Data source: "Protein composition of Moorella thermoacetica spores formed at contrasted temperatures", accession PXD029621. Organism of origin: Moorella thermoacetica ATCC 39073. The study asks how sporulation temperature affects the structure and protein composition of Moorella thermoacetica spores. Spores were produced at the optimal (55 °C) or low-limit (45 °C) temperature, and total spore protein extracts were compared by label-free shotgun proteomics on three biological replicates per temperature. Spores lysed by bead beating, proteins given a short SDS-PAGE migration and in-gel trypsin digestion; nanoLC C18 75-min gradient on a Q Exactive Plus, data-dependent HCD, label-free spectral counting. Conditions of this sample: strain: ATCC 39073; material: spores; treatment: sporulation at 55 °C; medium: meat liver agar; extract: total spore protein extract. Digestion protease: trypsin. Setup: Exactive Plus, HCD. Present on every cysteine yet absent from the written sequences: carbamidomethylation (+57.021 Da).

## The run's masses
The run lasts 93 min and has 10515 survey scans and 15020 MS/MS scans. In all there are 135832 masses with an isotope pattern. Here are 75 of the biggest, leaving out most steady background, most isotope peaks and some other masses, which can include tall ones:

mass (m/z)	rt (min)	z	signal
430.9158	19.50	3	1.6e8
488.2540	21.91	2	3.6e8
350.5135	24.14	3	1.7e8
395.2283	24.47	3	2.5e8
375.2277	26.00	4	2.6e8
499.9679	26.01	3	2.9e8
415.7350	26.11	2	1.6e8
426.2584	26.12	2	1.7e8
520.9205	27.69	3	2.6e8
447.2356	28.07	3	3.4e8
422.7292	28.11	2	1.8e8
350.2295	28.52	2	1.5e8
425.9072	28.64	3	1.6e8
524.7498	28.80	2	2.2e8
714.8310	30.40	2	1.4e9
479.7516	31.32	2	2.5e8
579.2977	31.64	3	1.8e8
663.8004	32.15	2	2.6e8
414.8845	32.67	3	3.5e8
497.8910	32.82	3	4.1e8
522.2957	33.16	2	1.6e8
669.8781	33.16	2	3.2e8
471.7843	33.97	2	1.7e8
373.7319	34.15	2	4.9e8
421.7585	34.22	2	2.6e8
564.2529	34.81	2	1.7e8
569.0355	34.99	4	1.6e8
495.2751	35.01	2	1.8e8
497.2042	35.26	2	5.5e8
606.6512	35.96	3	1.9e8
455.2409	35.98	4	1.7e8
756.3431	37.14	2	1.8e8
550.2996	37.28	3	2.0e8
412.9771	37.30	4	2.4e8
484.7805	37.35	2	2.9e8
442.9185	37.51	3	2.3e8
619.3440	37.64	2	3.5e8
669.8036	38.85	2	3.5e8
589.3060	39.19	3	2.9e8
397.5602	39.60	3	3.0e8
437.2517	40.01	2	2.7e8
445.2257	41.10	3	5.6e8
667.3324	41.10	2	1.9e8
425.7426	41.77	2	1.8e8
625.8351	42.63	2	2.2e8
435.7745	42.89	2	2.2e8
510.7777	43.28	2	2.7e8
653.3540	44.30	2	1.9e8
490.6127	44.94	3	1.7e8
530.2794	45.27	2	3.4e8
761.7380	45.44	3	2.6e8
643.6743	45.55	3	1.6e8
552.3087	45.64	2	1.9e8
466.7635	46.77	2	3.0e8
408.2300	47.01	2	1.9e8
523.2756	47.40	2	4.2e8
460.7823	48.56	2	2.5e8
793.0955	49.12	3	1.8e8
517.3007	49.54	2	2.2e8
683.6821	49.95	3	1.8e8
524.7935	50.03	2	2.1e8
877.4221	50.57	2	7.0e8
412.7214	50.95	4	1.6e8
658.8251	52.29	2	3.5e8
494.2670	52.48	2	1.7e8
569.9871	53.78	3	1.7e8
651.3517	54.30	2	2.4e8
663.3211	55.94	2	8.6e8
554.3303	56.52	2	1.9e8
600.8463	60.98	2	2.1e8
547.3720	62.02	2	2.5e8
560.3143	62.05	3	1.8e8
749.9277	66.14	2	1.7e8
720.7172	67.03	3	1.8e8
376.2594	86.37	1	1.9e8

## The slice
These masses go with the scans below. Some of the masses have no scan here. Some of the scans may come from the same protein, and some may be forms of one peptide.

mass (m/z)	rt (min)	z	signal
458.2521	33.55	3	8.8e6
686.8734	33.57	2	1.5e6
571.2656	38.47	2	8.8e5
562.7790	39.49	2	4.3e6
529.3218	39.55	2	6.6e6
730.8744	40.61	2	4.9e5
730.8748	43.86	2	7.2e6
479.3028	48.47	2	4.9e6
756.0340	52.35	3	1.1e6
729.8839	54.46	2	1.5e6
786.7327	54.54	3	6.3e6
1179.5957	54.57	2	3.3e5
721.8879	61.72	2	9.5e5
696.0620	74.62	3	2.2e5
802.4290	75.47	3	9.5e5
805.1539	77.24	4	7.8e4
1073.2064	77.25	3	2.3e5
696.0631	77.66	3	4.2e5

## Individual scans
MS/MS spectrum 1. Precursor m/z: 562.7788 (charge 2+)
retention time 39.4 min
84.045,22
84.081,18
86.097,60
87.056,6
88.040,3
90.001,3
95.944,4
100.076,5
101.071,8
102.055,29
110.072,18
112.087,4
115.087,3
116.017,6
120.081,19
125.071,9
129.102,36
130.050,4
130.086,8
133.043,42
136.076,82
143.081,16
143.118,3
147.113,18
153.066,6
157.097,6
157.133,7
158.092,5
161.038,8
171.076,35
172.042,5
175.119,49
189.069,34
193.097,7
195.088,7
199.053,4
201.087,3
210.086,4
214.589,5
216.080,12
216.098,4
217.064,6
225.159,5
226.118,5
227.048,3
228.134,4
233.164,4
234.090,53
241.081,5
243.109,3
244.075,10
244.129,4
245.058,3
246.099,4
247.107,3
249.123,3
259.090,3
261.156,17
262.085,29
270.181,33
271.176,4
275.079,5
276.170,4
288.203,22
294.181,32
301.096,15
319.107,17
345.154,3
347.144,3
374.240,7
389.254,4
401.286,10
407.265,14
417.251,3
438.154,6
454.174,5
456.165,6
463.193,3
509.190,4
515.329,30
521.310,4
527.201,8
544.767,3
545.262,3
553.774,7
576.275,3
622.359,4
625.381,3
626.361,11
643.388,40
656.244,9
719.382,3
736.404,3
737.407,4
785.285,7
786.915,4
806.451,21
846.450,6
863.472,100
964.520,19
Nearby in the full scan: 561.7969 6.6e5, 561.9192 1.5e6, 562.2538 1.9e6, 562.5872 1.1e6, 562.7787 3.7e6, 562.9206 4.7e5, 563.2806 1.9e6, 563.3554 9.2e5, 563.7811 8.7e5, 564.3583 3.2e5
Peak identities:
84.045 Q-NH3 immonium
86.097 L/I immonium
87.056 N immonium
101.071 Q immonium
112.087 R-NH3 immonium
133.043 a1
136.076 Y immonium
158.092 y1-NH3
175.119 y1
228.134 int. NI
234.090 a2
243.109 int. QN
244.075 b2-H2O
262.085 b2
271.176 y2-NH3
288.203 y2
301.096 b3-H2O
319.107 b3
401.286 y3
463.193 int. GYQN
515.329 y4
553.774 parent-H2O++
626.361 y5-NH3
643.388 y5
806.451 y6
846.450 y7-NH3
863.472 y7
964.520 y8
Hits:
- CTGYQNILR	0.99
Protein: (2Fe-2S)-binding protein (Moth_1958, Q2RH33)

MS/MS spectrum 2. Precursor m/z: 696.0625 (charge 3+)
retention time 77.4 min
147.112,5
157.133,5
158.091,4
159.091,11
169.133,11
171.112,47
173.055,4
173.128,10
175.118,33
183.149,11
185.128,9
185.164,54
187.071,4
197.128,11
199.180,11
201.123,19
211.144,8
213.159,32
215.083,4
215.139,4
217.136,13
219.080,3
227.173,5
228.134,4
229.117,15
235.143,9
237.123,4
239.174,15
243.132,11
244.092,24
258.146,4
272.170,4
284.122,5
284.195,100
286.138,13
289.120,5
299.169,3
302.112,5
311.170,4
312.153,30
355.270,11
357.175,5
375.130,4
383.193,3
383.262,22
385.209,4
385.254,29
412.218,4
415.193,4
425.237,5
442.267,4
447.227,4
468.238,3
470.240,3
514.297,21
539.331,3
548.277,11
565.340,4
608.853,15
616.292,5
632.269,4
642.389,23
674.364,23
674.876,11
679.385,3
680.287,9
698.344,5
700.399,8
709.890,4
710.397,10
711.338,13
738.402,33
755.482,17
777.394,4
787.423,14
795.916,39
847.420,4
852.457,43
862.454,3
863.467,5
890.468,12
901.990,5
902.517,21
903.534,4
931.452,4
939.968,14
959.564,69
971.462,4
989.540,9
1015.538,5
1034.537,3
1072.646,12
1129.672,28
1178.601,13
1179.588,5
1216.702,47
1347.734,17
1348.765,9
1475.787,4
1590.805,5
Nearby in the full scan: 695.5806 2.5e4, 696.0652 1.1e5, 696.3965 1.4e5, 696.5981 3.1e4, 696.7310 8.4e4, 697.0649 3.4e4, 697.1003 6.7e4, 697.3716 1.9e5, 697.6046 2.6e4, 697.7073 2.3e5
Peak identities:
158.091 y1-NH3
171.112 b2
173.055 int. DG
175.118 y1
183.149 int. PL-CO
185.164 int. LV-CO
199.180 int. IL-CO
201.123 int. ID-CO
211.144 int. PL
213.159 int. LV
219.080 int. MS
227.173 int. IL
228.134 int. GIG
229.117 int. ID
244.092 int. DGA
258.146 int. KE
284.195 b3
286.138 int. IDG
355.270 a4
357.175 int. IDGA
375.130 int. DGAM
383.262 b4
385.209 int. VIDG
385.254 y3
514.297 y4
565.340 y10++
608.853 y11++
642.389 y5
709.890 y13++
738.402 y14++
755.482 y6
795.916 y15++
852.457 y16++
901.990 y17++
959.564 y8
1072.646 y9
1129.672 y10
1216.702 y11
1347.734 y12
1475.787 y14
Hits:
- GILVIDGAMSGIGFLKEPLR	0.99
Protein: 2,5-dihydroxypyridine 5,6-dioxygenase (Moth_2293, Q2RG59)

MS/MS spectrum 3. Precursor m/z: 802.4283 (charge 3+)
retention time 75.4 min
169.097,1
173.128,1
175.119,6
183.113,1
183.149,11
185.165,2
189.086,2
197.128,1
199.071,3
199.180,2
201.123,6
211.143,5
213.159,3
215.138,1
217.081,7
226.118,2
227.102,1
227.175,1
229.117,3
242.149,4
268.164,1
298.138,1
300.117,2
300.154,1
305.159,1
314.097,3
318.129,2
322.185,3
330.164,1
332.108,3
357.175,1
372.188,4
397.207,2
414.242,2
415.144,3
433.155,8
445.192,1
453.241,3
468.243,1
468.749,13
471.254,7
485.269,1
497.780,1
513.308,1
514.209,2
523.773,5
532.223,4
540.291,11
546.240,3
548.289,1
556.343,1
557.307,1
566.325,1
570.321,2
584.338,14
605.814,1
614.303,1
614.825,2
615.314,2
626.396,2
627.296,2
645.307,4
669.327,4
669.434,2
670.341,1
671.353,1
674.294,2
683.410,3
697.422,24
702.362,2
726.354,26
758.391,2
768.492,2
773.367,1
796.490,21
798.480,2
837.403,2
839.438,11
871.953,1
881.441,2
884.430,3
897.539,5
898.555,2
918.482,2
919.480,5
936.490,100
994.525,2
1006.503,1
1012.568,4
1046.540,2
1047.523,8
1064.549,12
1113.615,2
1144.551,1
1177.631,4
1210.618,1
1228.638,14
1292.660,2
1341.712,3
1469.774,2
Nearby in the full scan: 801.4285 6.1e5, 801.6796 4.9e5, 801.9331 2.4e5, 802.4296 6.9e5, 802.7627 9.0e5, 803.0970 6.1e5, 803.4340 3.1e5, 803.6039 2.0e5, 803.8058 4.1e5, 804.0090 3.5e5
Peak identities:
173.128 int. VT-CO
175.119 y1
183.113 int. VT-H2O
183.149 int. PL-CO
185.165 int. VL-CO
189.086 int. TD-CO
199.071 int. TD-H2O
199.180 int. LI-CO
201.123 int. VT
211.143 int. PL
213.159 int. VL
217.081 int. TD
226.118 int. QP
227.175 int. LI
229.117 int. DL
242.149 int. LQ
268.164 int. PLG
300.117 int. TDT-H2O
300.154 int. LGE
305.159 y2-NH3
314.097 int. DTD-H2O
318.129 int. TDT
322.185 y2
330.164 int. TDL
332.108 int. DTD
357.175 int. DLQ
372.188 b4
397.207 int. PLGE
433.155 int. TDTD
445.192 int. DTDL
453.241 b5-H2O
468.243 int. PLGEA
468.749 y8++
471.254 b5
497.780 b10-H2O++
523.773 y9-H2O++
540.291 y4
556.343 a6
557.307 b11++
566.325 b6-H2O
584.338 b6
605.814 b12-H2O++
614.825 b12++
615.314 int. PLGEAF
669.327 y5
697.422 b7
726.354 y6
768.492 a8
796.490 b8
839.438 y7
897.539 b9
918.482 y8-H2O
936.490 y8
1012.568 b10
1046.540 y9-H2O
1047.523 y9-NH3
1064.549 y9
1113.615 b11
1177.631 y10
1210.618 b12-H2O
1228.638 b12
1292.660 y11
1341.712 b13
1469.774 b14
Hits:
- AGDKVLIVTDTDLQPLGEAFFR	0.99
Protein: 2,5-dihydroxypyridine 5,6-dioxygenase (Moth_2293, Q2RG59)

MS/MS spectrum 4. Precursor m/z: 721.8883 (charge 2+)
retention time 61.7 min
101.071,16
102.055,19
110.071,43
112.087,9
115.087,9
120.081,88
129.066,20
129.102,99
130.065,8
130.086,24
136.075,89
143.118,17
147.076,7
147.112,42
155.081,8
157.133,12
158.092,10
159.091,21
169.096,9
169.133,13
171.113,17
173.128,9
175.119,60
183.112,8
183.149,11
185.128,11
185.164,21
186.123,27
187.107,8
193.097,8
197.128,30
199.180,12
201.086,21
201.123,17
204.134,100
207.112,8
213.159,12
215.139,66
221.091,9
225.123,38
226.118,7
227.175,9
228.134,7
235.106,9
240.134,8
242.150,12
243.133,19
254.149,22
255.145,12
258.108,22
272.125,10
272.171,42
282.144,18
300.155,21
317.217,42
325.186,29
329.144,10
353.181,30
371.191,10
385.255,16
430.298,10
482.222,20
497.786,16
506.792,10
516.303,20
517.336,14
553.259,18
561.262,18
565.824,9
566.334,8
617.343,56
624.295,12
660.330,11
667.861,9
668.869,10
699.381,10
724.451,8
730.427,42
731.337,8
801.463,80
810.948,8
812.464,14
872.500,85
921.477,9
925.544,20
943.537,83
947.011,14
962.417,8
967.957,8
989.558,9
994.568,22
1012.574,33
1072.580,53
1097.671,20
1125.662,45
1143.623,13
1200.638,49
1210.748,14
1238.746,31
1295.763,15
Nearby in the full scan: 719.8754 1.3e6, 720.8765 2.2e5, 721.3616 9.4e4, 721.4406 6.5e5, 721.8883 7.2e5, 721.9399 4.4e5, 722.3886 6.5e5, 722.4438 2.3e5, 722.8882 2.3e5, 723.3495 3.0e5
Peak identities:
102.055 a1
112.087 R-NH3 immonium
158.092 y1-NH3
175.119 y1
215.139 a2
225.123 b2-H2O
242.150 int. LGA
243.133 b2
255.145 y2-NH3
258.108 int. GAE
272.125 int. AEA
272.171 y2
282.144 b3-H2O
300.155 b3
329.144 int. GAEA
353.181 b4-H2O
371.191 b4
385.255 y3
482.222 b5-H2O
553.259 b6-H2O
617.343 y5
624.295 b7-H2O
730.427 y6
801.463 y7
872.500 y8
943.537 y9
1072.580 y10
1143.623 y11
1200.638 y12
Hits:
- ELGAEAAAITMLPR	0.99
Protein: 2,5-dihydroxypyridine 5,6-dioxygenase (Moth_2293, Q2RG59)

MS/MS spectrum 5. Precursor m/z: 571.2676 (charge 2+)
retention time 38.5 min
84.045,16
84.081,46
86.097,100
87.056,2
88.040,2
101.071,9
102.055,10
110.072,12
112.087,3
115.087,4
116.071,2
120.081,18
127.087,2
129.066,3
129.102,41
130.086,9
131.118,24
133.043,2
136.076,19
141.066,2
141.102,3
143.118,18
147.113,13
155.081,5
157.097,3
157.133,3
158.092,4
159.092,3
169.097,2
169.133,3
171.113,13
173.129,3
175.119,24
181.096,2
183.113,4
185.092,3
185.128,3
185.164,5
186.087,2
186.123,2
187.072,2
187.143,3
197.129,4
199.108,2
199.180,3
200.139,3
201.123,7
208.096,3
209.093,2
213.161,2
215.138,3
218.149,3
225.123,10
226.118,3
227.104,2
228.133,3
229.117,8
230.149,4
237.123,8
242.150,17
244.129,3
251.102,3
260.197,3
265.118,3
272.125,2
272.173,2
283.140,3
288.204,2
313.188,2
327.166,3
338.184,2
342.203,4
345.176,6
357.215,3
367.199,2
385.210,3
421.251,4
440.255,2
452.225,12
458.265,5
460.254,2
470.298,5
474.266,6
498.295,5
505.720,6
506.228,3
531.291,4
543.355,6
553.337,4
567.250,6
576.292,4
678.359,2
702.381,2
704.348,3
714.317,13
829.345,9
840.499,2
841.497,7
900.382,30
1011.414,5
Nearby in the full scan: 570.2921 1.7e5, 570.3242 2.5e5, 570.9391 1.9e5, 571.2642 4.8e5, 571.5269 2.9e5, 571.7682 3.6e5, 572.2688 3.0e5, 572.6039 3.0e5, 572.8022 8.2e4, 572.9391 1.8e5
Peak identities:
84.045 Q-NH3 immonium
86.097 L/I immonium
87.056 N immonium
88.040 D immonium
101.071 Q immonium
112.087 R-NH3 immonium
120.081 F immonium
136.076 Y immonium
158.092 y1-NH3
175.119 y1
225.123 b2-NH3
242.150 b2
313.188 b3
338.184 y2
452.225 y3
505.720 y8-H2O++
567.250 y4
714.317 y5
829.345 y6
900.382 y7
1011.414 y8-NH3
Hits:
- LQADFDNYR	0.99
Protein: Protein GrpE (grpE, Q2RKX5)

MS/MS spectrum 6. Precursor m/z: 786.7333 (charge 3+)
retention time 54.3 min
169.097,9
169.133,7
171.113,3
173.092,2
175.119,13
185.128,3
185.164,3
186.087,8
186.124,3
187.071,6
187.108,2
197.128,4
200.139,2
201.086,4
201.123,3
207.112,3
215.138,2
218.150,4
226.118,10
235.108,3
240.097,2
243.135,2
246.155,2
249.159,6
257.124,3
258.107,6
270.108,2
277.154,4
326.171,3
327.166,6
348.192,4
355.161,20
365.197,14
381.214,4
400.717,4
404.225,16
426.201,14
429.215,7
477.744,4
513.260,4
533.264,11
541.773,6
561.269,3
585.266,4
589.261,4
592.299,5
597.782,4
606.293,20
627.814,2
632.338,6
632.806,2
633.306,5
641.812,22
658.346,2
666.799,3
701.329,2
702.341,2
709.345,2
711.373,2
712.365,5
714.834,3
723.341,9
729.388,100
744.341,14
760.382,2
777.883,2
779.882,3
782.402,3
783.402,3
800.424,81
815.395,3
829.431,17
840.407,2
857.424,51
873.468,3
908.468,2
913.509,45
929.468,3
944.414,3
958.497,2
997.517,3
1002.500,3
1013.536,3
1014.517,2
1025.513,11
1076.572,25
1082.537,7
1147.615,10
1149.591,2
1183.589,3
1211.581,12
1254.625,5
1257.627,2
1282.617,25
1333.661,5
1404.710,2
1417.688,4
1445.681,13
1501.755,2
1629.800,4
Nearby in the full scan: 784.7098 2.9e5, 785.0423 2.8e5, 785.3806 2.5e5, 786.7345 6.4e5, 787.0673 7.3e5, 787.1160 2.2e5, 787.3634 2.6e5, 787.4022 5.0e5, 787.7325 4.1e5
Peak identities:
169.097 int. PA
169.133 int. PV-CO
173.092 int. TA
175.119 y1
185.128 int. IA
187.071 int. GE
197.128 int. PV
201.086 int. EA
207.112 int. AY-CO
226.118 int. PAG
235.108 int. AY
240.097 int. AGE-H2O
246.155 y2
249.159 int. YI-CO
258.107 int. AGE
270.108 int. PGD
277.154 int. YI
326.171 int. PVE
348.192 int. AYI
355.161 int. PAGE
365.197 y7++
400.717 y8++
404.225 y4
426.201 int. PAGEA
429.215 b8++
477.744 b9++
513.260 b10++
533.264 y5
541.773 b11++
589.261 int. PAGEAY
597.782 b12-NH3++
606.293 b12++
632.338 y6
632.806 b13-H2O++
641.812 b13++
711.373 y7-H2O
712.365 y7-NH3
714.834 b14-NH3++
723.341 b14++
729.388 y7
744.341 b7
779.882 b15++
783.402 y8-NH3
800.424 y8
829.431 a8
857.424 b8
913.509 y9
997.517 a10
1025.513 b10
1076.572 y10
1082.537 b11
1147.615 y11
1183.589 a12
1211.581 b12
1254.625 a13
1282.617 b13
1333.661 y13
1404.710 y14
1417.688 a14
1445.681 b14
1501.755 y15
1629.800 b16
Hits:
- RPGDFGNLPAGEAYIAPVEGTAR	0.99
Protein: 2,5-dihydroxypyridine 5,6-dioxygenase (Moth_2293, Q2RG59)

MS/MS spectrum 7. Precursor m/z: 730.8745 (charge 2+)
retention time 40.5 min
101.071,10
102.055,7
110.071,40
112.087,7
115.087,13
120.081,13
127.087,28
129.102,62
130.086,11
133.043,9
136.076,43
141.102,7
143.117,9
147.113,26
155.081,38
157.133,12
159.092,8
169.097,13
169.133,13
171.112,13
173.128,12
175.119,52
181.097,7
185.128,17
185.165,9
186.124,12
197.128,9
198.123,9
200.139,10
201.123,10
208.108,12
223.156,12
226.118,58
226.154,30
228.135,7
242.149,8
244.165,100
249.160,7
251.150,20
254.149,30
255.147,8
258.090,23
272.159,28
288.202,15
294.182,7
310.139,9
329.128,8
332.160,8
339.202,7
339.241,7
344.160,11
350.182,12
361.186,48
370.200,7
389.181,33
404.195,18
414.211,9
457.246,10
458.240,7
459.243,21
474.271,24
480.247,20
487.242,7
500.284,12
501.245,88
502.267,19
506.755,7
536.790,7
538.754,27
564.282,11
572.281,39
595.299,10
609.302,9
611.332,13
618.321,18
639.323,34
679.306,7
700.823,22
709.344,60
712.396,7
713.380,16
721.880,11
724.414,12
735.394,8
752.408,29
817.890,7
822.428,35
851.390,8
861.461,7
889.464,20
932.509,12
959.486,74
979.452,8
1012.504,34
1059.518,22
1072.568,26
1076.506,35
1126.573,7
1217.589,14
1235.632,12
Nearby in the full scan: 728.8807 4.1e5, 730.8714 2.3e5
Peak identities:
102.055 E immonium
112.087 R-NH3 immonium
157.133 a2
175.119 y1
185.128 b2
244.165 a3
254.149 b3-H2O
272.159 b3
500.284 y4-CH4SO
506.755 y10-CH4SO++
538.754 y10++
564.282 y4
595.299 y11++
679.306 y5
851.390 y7
979.452 y9
1012.504 y10-CH4SO
1076.506 y10
Hits:
- IASLPGATADM[Oxidation]LER	0.99
Protein: 2,5-dihydroxypyridine 5,6-dioxygenase (Moth_2293, Q2RG59)

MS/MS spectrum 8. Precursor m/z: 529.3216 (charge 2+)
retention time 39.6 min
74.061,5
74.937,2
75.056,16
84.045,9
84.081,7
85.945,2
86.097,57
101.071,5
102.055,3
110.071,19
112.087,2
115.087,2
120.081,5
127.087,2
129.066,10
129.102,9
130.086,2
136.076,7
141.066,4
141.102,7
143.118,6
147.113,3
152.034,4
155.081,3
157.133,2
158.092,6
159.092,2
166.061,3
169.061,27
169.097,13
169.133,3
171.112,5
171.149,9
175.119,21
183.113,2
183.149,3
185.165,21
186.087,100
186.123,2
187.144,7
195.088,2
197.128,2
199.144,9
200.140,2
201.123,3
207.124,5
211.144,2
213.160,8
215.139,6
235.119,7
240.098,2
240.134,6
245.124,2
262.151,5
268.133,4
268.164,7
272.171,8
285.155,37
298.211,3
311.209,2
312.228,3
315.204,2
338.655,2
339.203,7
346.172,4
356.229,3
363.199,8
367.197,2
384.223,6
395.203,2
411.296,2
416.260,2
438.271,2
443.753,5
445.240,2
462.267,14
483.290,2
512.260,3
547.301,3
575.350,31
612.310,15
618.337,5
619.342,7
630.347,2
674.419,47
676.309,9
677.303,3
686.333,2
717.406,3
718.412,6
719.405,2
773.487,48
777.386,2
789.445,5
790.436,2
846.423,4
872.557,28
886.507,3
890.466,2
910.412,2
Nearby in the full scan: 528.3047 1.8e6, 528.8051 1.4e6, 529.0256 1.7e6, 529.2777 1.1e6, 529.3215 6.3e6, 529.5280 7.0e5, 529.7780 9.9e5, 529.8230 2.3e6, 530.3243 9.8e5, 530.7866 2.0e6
Peak identities:
74.061 T immonium
84.045 Q-NH3 immonium
86.097 L/I immonium
101.071 Q immonium
112.087 R-NH3 immonium
158.092 a2
169.061 b2-NH3
171.149 int. VV-CO
175.119 y1
183.113 int. VT-H2O
185.165 int. VL-CO
186.087 b2
199.144 int. VV
201.123 int. VT
213.160 int. VL
245.124 y2-NH3
262.151 y2
285.155 b3
298.211 int. VVV
312.228 int. VVL
346.172 y3-NH3
356.229 a4
363.199 y3
367.197 b4-NH3
384.223 b4
411.296 int. VVVL
445.240 y4-NH3
462.267 y4
483.290 b5
575.350 y5
674.419 y6
773.487 y7
872.557 y8
Hits:
- GQVVVLVTSR	0.99
Protein: 2,5-dihydroxypyridine 5,6-dioxygenase (Moth_2293, Q2RG59)
Apparently also in the isolation window: VAPAVAMAVAR [z=2] - b2 171.112, b3 268.164, b4 339.203, y4 416.260, b5 438.271, y5 547.301, y6 618.337, y7 717.406

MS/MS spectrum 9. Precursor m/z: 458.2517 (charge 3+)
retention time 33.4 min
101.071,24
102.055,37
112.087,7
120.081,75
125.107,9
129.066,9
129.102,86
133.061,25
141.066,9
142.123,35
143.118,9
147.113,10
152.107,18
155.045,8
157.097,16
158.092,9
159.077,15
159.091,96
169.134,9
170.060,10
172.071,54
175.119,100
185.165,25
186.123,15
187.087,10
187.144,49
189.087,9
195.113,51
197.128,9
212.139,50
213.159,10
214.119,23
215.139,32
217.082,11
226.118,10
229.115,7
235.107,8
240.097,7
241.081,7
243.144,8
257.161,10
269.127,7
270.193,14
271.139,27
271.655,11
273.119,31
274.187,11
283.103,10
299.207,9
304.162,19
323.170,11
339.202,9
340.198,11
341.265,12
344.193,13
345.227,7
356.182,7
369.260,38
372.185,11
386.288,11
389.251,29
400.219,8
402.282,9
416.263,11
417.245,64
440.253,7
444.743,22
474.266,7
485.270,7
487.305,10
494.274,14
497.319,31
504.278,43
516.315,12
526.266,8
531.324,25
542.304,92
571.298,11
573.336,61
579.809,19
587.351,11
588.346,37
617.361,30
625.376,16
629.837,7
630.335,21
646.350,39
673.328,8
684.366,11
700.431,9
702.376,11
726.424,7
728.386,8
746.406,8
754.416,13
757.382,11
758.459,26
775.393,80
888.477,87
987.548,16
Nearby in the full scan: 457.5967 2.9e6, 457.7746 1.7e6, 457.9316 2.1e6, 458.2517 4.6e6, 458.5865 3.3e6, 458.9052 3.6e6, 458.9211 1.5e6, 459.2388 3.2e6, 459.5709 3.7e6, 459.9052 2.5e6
Peak identities:
102.055 E immonium
112.087 R-NH3 immonium
158.092 y1-NH3
175.119 y1
187.144 a2
197.128 b2-H2O
215.139 b2
257.161 y2-NH3
271.139 int. GNV
273.119 int. TGN
274.187 y2
372.185 int. TGNV
402.282 y3
444.743 y7++
485.270 b5
494.274 y8++
531.324 y4
571.298 y10-NH3++
579.809 y10++
630.335 y11++
646.350 y5
757.382 y6-H2O
775.393 y6
888.477 y7
987.548 y8
Hits:
- LTGNVLEDEKVR	0.99
Protein: 2,5-dihydroxypyridine 5,6-dioxygenase (Moth_2293, Q2RG59)

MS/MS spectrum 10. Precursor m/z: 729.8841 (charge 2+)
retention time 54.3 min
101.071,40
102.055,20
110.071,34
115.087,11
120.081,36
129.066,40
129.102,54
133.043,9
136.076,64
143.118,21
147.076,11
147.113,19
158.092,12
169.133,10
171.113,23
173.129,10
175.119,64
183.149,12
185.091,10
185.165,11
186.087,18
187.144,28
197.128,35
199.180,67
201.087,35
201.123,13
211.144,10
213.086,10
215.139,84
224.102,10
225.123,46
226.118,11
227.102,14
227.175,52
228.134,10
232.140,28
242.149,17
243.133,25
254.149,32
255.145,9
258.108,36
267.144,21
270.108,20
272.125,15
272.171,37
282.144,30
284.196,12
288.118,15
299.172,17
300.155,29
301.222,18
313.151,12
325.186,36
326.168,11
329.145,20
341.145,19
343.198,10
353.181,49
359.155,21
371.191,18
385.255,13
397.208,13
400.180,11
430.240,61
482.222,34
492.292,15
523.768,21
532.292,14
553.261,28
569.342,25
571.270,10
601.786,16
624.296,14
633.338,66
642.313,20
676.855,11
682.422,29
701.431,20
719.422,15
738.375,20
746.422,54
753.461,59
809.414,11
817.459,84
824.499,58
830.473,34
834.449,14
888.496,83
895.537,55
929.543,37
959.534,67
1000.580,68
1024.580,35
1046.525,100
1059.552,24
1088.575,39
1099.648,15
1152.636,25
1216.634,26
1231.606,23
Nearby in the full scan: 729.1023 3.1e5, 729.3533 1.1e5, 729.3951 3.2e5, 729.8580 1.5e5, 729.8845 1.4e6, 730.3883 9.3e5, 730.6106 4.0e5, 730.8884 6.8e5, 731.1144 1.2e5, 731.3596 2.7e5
Relative to scan 4, the neutral mass is about 15.99 Da heavier. The peaks in common include scan 4's b2, b3, b4, y1, y2 and y3. Shifted by that mass: scan 4's y5 to 633.338, y6 to 746.422, y7 to 817.459, y8 to 888.496, y9 to 959.534.
Peak identities:
102.055 a1
158.092 y1-NH3
175.119 y1
215.139 a2
225.123 b2-H2O
242.149 int. LGA
243.133 b2
255.145 y2-NH3
258.108 int. GAE
272.125 int. AEA
272.171 y2
282.144 b3-H2O
300.155 b3
329.145 int. GAEA
343.198 a4
353.181 b4-H2O
371.191 b4
385.255 y3
482.222 b5-H2O
532.292 y4
553.261 b6-H2O
569.342 y5-CH4SO
571.270 b6
624.296 b7-H2O
633.338 y5
642.313 b7
682.422 y6-CH4SO
746.422 y6
753.461 y7-CH4SO
817.459 y7
824.499 y8-CH4SO
888.496 y8
895.537 y9-CH4SO
959.534 y9
1024.580 y10-CH4SO
1088.575 y10
1152.636 y12-CH4SO
1216.634 y12
Hits:
- ELGAEAAAITM[Oxidation]LPR	0.99
Protein: 2,5-dihydroxypyridine 5,6-dioxygenase (Moth_2293, Q2RG59)

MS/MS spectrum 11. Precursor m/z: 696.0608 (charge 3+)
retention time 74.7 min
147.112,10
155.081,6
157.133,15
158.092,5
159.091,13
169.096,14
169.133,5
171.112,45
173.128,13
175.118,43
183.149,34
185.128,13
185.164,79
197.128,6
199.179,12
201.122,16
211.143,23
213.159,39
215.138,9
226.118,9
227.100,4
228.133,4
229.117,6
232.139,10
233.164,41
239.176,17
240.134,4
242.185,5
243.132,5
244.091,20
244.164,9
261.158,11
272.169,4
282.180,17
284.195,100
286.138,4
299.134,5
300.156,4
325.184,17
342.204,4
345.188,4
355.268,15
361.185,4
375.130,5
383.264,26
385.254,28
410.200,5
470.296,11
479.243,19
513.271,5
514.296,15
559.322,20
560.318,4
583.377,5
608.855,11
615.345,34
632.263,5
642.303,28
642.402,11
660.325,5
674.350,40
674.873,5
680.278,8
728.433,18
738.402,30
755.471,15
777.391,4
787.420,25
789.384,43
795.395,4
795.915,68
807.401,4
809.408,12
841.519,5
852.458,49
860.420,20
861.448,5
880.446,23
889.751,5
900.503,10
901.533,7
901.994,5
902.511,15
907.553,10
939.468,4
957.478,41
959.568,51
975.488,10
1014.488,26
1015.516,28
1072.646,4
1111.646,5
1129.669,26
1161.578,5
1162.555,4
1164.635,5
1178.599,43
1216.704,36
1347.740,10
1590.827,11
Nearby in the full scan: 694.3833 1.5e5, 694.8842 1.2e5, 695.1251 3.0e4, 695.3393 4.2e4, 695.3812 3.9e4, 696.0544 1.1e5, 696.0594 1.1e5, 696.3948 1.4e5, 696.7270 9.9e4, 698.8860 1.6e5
The same precursor as scan 2, but 3 min earlier. Recurring here: that scan's y10, y11, y11++, y12, y14++, y15++, y16++ and y17++.
Peak identities:
158.092 y1-NH3
171.112 b2
175.118 y1
228.133 int. GIG
244.091 int. DGA
284.195 b3
286.138 int. IDG
355.268 a4
375.130 int. DGAM
383.264 b4
385.254 y3
514.296 y4
608.855 y11++
738.402 y14++
755.471 y6
795.915 y15++
852.458 y16++
901.994 y17++
959.568 y8
1072.646 y9
1129.669 y10
1216.704 y11
1347.740 y12
1590.827 y15
Hits:
- GILVIDGAMSGIGFLKEPLR	0.99
Protein: 2,5-dihydroxypyridine 5,6-dioxygenase (Moth_2293, Q2RG59)

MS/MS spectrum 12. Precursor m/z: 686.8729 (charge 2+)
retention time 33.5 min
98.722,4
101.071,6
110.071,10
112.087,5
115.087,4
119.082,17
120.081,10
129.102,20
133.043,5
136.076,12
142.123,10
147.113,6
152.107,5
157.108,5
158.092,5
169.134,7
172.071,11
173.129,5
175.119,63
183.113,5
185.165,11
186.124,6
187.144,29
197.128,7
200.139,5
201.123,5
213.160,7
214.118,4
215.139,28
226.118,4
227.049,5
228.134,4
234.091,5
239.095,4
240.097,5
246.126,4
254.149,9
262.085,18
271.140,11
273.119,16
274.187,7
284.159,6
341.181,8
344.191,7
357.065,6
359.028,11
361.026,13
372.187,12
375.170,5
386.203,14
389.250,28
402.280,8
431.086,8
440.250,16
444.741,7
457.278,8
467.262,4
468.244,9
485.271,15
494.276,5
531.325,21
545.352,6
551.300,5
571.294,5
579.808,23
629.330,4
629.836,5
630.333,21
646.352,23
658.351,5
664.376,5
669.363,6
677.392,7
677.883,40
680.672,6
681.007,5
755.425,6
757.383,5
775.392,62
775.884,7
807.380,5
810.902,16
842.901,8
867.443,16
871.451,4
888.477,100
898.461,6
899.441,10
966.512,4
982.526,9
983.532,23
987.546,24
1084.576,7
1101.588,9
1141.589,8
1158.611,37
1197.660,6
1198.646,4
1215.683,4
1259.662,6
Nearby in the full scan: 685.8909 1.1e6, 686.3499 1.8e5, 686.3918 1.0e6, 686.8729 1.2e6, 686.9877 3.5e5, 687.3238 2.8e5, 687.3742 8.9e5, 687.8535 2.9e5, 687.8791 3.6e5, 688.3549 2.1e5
The same neutral mass as scan 9, in a different charge state and at about the same time. Shared peaks include scan 9's y5, y6, y7, y7++, y8, y8++, y10++ and y11++.
Peak identities:
112.087 R-NH3 immonium
157.108 y1-H2O
158.092 y1-NH3
172.071 int. GN
175.119 y1
185.165 int. VL-CO
186.124 int. NV-CO
187.144 a2
197.128 b2-H2O
213.160 int. VL
214.118 int. NV
215.139 b2
254.149 b3-H2O
271.140 int. GNV
273.119 int. TGN
274.187 y2
372.187 int. TGNV
386.203 b4
402.280 y3
444.741 y7++
457.278 a5
467.262 b5-H2O
468.244 b5-NH3
485.271 b5
494.276 y8++
531.325 y4
551.300 y9++
571.294 y10-NH3++
579.808 y10++
629.330 y5-NH3
630.333 y11++
646.352 y5
757.383 y6-H2O
775.392 y6
871.451 y7-NH3
888.477 y7
987.546 y8
1101.588 y9
1141.589 y10-NH3
1158.611 y10
1259.662 y11
Hits:
- LTGNVLEDEKVR	0.99
Protein: 2,5-dihydroxypyridine 5,6-dioxygenase (Moth_2293, Q2RG59)

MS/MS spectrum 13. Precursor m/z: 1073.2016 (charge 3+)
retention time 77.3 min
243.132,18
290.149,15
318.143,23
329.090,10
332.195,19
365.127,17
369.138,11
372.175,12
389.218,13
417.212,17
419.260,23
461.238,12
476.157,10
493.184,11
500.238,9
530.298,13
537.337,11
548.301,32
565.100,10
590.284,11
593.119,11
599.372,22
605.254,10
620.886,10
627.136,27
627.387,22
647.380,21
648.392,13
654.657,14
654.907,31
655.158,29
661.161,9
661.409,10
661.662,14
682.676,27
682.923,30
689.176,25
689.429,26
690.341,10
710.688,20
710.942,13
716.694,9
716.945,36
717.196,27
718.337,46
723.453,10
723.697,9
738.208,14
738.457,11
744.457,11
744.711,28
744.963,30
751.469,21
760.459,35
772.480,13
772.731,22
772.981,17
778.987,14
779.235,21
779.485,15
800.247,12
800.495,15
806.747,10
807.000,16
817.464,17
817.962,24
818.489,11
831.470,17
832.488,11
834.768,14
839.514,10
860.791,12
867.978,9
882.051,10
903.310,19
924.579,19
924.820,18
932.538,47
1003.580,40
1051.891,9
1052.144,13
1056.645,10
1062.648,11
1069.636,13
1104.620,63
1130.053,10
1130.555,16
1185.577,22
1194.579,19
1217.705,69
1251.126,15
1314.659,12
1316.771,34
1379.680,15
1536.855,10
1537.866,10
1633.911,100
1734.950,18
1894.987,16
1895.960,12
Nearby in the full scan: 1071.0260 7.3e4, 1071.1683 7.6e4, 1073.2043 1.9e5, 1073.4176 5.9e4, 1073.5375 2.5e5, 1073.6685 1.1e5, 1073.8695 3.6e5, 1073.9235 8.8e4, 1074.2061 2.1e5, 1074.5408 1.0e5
Peak identities:
318.143 int. PGY
332.195 b3
365.127 int. CGF
372.175 int. IEE
417.212 int. PGYV
419.260 y4
461.238 b4
493.184 int. QCGF
530.298 y5-H2O
548.301 y5
590.284 b5
690.341 a7
718.337 b7
760.459 y7
817.464 y16++
817.962 y16++ 13C
867.978 y17++
932.538 y9
1003.580 y10
1104.620 y11
1130.053 y21++
1130.555 y21++ 13C
1185.577 y22-NH3++
1217.705 y12
1314.659 y25++
1316.771 y13
1536.855 y15
1537.866 y15 13C
1633.911 y16
1734.950 y17
1894.987 y18
Hits:
- AFIEEGAIQCGFCTPGYVLTATALVESGKK	0.99
Protein: (2Fe-2S)-binding protein (Moth_1958, Q2RH33)

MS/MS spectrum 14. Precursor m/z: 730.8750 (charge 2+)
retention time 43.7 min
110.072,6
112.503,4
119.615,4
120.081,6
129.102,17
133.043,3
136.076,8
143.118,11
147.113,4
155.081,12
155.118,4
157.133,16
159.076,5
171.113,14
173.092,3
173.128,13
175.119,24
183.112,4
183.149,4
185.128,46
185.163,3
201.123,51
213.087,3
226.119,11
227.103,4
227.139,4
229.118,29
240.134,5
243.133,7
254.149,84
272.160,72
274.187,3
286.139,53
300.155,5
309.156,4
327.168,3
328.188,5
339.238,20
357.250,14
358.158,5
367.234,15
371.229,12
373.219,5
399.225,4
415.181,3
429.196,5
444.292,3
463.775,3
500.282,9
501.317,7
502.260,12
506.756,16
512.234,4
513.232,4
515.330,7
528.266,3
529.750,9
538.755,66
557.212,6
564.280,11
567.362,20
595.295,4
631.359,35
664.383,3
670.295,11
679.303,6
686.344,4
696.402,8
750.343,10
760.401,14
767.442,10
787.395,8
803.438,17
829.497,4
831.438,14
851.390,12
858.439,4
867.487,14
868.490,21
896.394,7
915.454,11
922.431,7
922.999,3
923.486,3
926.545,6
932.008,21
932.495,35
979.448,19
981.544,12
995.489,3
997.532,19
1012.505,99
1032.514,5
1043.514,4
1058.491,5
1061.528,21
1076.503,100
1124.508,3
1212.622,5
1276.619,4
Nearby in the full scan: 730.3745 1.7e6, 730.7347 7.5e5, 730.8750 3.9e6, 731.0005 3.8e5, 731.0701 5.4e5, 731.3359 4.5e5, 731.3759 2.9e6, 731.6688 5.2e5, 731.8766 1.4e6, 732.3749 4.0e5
The same precursor as scan 7, but 3 min later. The peaks in common include that scan's y1, y4, y5, y7, y9, y10, y10++ and y11++.
Peak identities:
157.133 a2
175.119 y1
185.128 b2
226.119 int. PGA
254.149 b3-H2O
272.160 b3
327.168 int. PGAT
367.234 b4-H2O
500.282 y4-CH4SO
506.756 y10-CH4SO++
513.232 int. PGATAD
529.750 y10-H2O++
538.755 y10++
564.280 y4
595.295 y11++
679.303 y5
686.344 y6-CH4SO
750.343 y6
787.395 y7-CH4SO
851.390 y7
915.454 y9-CH4SO
922.431 y8
979.448 y9
1012.505 y10-CH4SO
1058.491 y10-H2O
1076.503 y10
1212.622 y12-CH4SO
1276.619 y12
Hits:
- IASLPGATADM[Oxidation]LER	0.99
Protein: 2,5-dihydroxypyridine 5,6-dioxygenase (Moth_2293, Q2RG59)
Apparently also in the isolation window: DLVEKPRPEEAPSNLAVIGR [z=3] - b2 229.118, b3 328.188, y4 444.292, y5 515.330, y9 926.545

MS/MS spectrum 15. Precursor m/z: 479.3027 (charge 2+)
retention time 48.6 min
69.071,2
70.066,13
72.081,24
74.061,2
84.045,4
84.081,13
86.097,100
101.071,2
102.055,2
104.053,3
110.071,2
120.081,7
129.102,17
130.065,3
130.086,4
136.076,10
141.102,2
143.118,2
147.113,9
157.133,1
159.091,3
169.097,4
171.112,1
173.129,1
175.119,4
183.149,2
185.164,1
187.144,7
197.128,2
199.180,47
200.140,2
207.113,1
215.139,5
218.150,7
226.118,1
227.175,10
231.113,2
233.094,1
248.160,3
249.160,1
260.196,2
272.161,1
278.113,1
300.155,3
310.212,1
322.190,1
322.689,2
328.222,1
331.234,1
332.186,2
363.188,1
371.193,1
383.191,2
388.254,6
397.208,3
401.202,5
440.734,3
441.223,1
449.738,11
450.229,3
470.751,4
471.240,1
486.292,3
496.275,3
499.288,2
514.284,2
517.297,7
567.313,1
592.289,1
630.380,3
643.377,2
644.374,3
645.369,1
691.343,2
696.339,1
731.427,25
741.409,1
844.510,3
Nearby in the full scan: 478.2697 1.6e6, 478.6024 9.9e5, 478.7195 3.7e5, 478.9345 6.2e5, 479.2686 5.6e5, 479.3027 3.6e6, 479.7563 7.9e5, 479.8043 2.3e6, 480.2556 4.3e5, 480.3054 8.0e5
Peak identities:
74.061 T immonium
84.045 E-H2O immonium
84.081 K-NH3 immonium
86.097 L/I immonium
102.055 E immonium
129.102 y1-H2O
130.086 y1-NH3
143.118 int. GI-CO
147.113 y1
171.112 int. GI
187.144 int. IT-CO
197.128 int. IT-H2O
199.180 a2
200.140 y2-H2O
215.139 int. IT
218.150 y2
227.175 b2
300.155 int. IEG
310.212 b3-H2O
328.222 b3
331.234 y3
371.193 int. EGIA
388.254 y4
401.202 int. TIEG
499.288 y5-H2O
517.297 y5
630.380 y6
731.427 y7
844.510 y8
Hits:
- IITIEGIAK	0.99
Protein: (2Fe-2S)-binding protein (Moth_1958, Q2RH33)

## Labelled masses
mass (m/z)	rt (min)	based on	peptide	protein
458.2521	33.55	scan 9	LTGNVLEDEKVR	2,5-dihydroxypyridine 5,6-dioxygenase (Q2RG59)
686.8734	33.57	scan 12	LTGNVLEDEKVR	2,5-dihydroxypyridine 5,6-dioxygenase (Q2RG59)
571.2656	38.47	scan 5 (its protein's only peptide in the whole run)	LQADFDNYR	grpE (rests on one peptide)
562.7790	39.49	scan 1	CTGYQNILR	(2Fe-2S)-binding protein (Q2RH33)
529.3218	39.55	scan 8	GQVVVLVTSR	2,5-dihydroxypyridine 5,6-dioxygenase (Q2RG59)
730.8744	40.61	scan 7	IASLPGATADM[Oxidation]LER	2,5-dihydroxypyridine 5,6-dioxygenase (Q2RG59)
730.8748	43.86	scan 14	IASLPGATADM[Oxidation]LER	2,5-dihydroxypyridine 5,6-dioxygenase (Q2RG59)
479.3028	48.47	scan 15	IITIEGIAK	(2Fe-2S)-binding protein (Q2RH33)
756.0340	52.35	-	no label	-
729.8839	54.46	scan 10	ELGAEAAAITM[Oxidation]LPR	2,5-dihydroxypyridine 5,6-dioxygenase (Q2RG59)
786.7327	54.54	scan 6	RPGDFGNLPAGEAYIAPVEGTAR	2,5-dihydroxypyridine 5,6-dioxygenase (Q2RG59)
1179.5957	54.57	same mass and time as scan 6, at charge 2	RPGDFGNLPAGEAYIAPVEGTAR	2,5-dihydroxypyridine 5,6-dioxygenase (Q2RG59)
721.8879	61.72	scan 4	ELGAEAAAITMLPR	2,5-dihydroxypyridine 5,6-dioxygenase (Q2RG59)
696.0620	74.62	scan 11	GILVIDGAMSGIGFLKEPLR	2,5-dihydroxypyridine 5,6-dioxygenase (Q2RG59)
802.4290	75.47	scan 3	AGDKVLIVTDTDLQPLGEAFFR	2,5-dihydroxypyridine 5,6-dioxygenase (Q2RG59)
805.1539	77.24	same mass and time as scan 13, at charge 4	AFIEEGAIQCGFCTPGYVLTATALVESGKK	(2Fe-2S)-binding protein (Q2RH33)
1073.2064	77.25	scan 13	AFIEEGAIQCGFCTPGYVLTATALVESGKK	(2Fe-2S)-binding protein (Q2RH33)
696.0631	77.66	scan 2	GILVIDGAMSGIGFLKEPLR	2,5-dihydroxypyridine 5,6-dioxygenase (Q2RG59)

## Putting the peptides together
- Scans 1, 13 and 15: 3 peptides of (2Fe-2S)-binding protein (Moth_1958, Q2RH33). These scans cover residues 73-81, 91-120 and 137-145 of its 153 residues.
- Scans 2, 3, 4, 6, 7, 8, 9, 10, 11, 12 and 14: 7 peptides of 2,5-dihydroxypyridine 5,6-dioxygenase (Moth_2293, Q2RG59). These scans cover residues 20-41, 45-58, 76-85, 103-116, 170-212 and 258-269 of its 309 residues.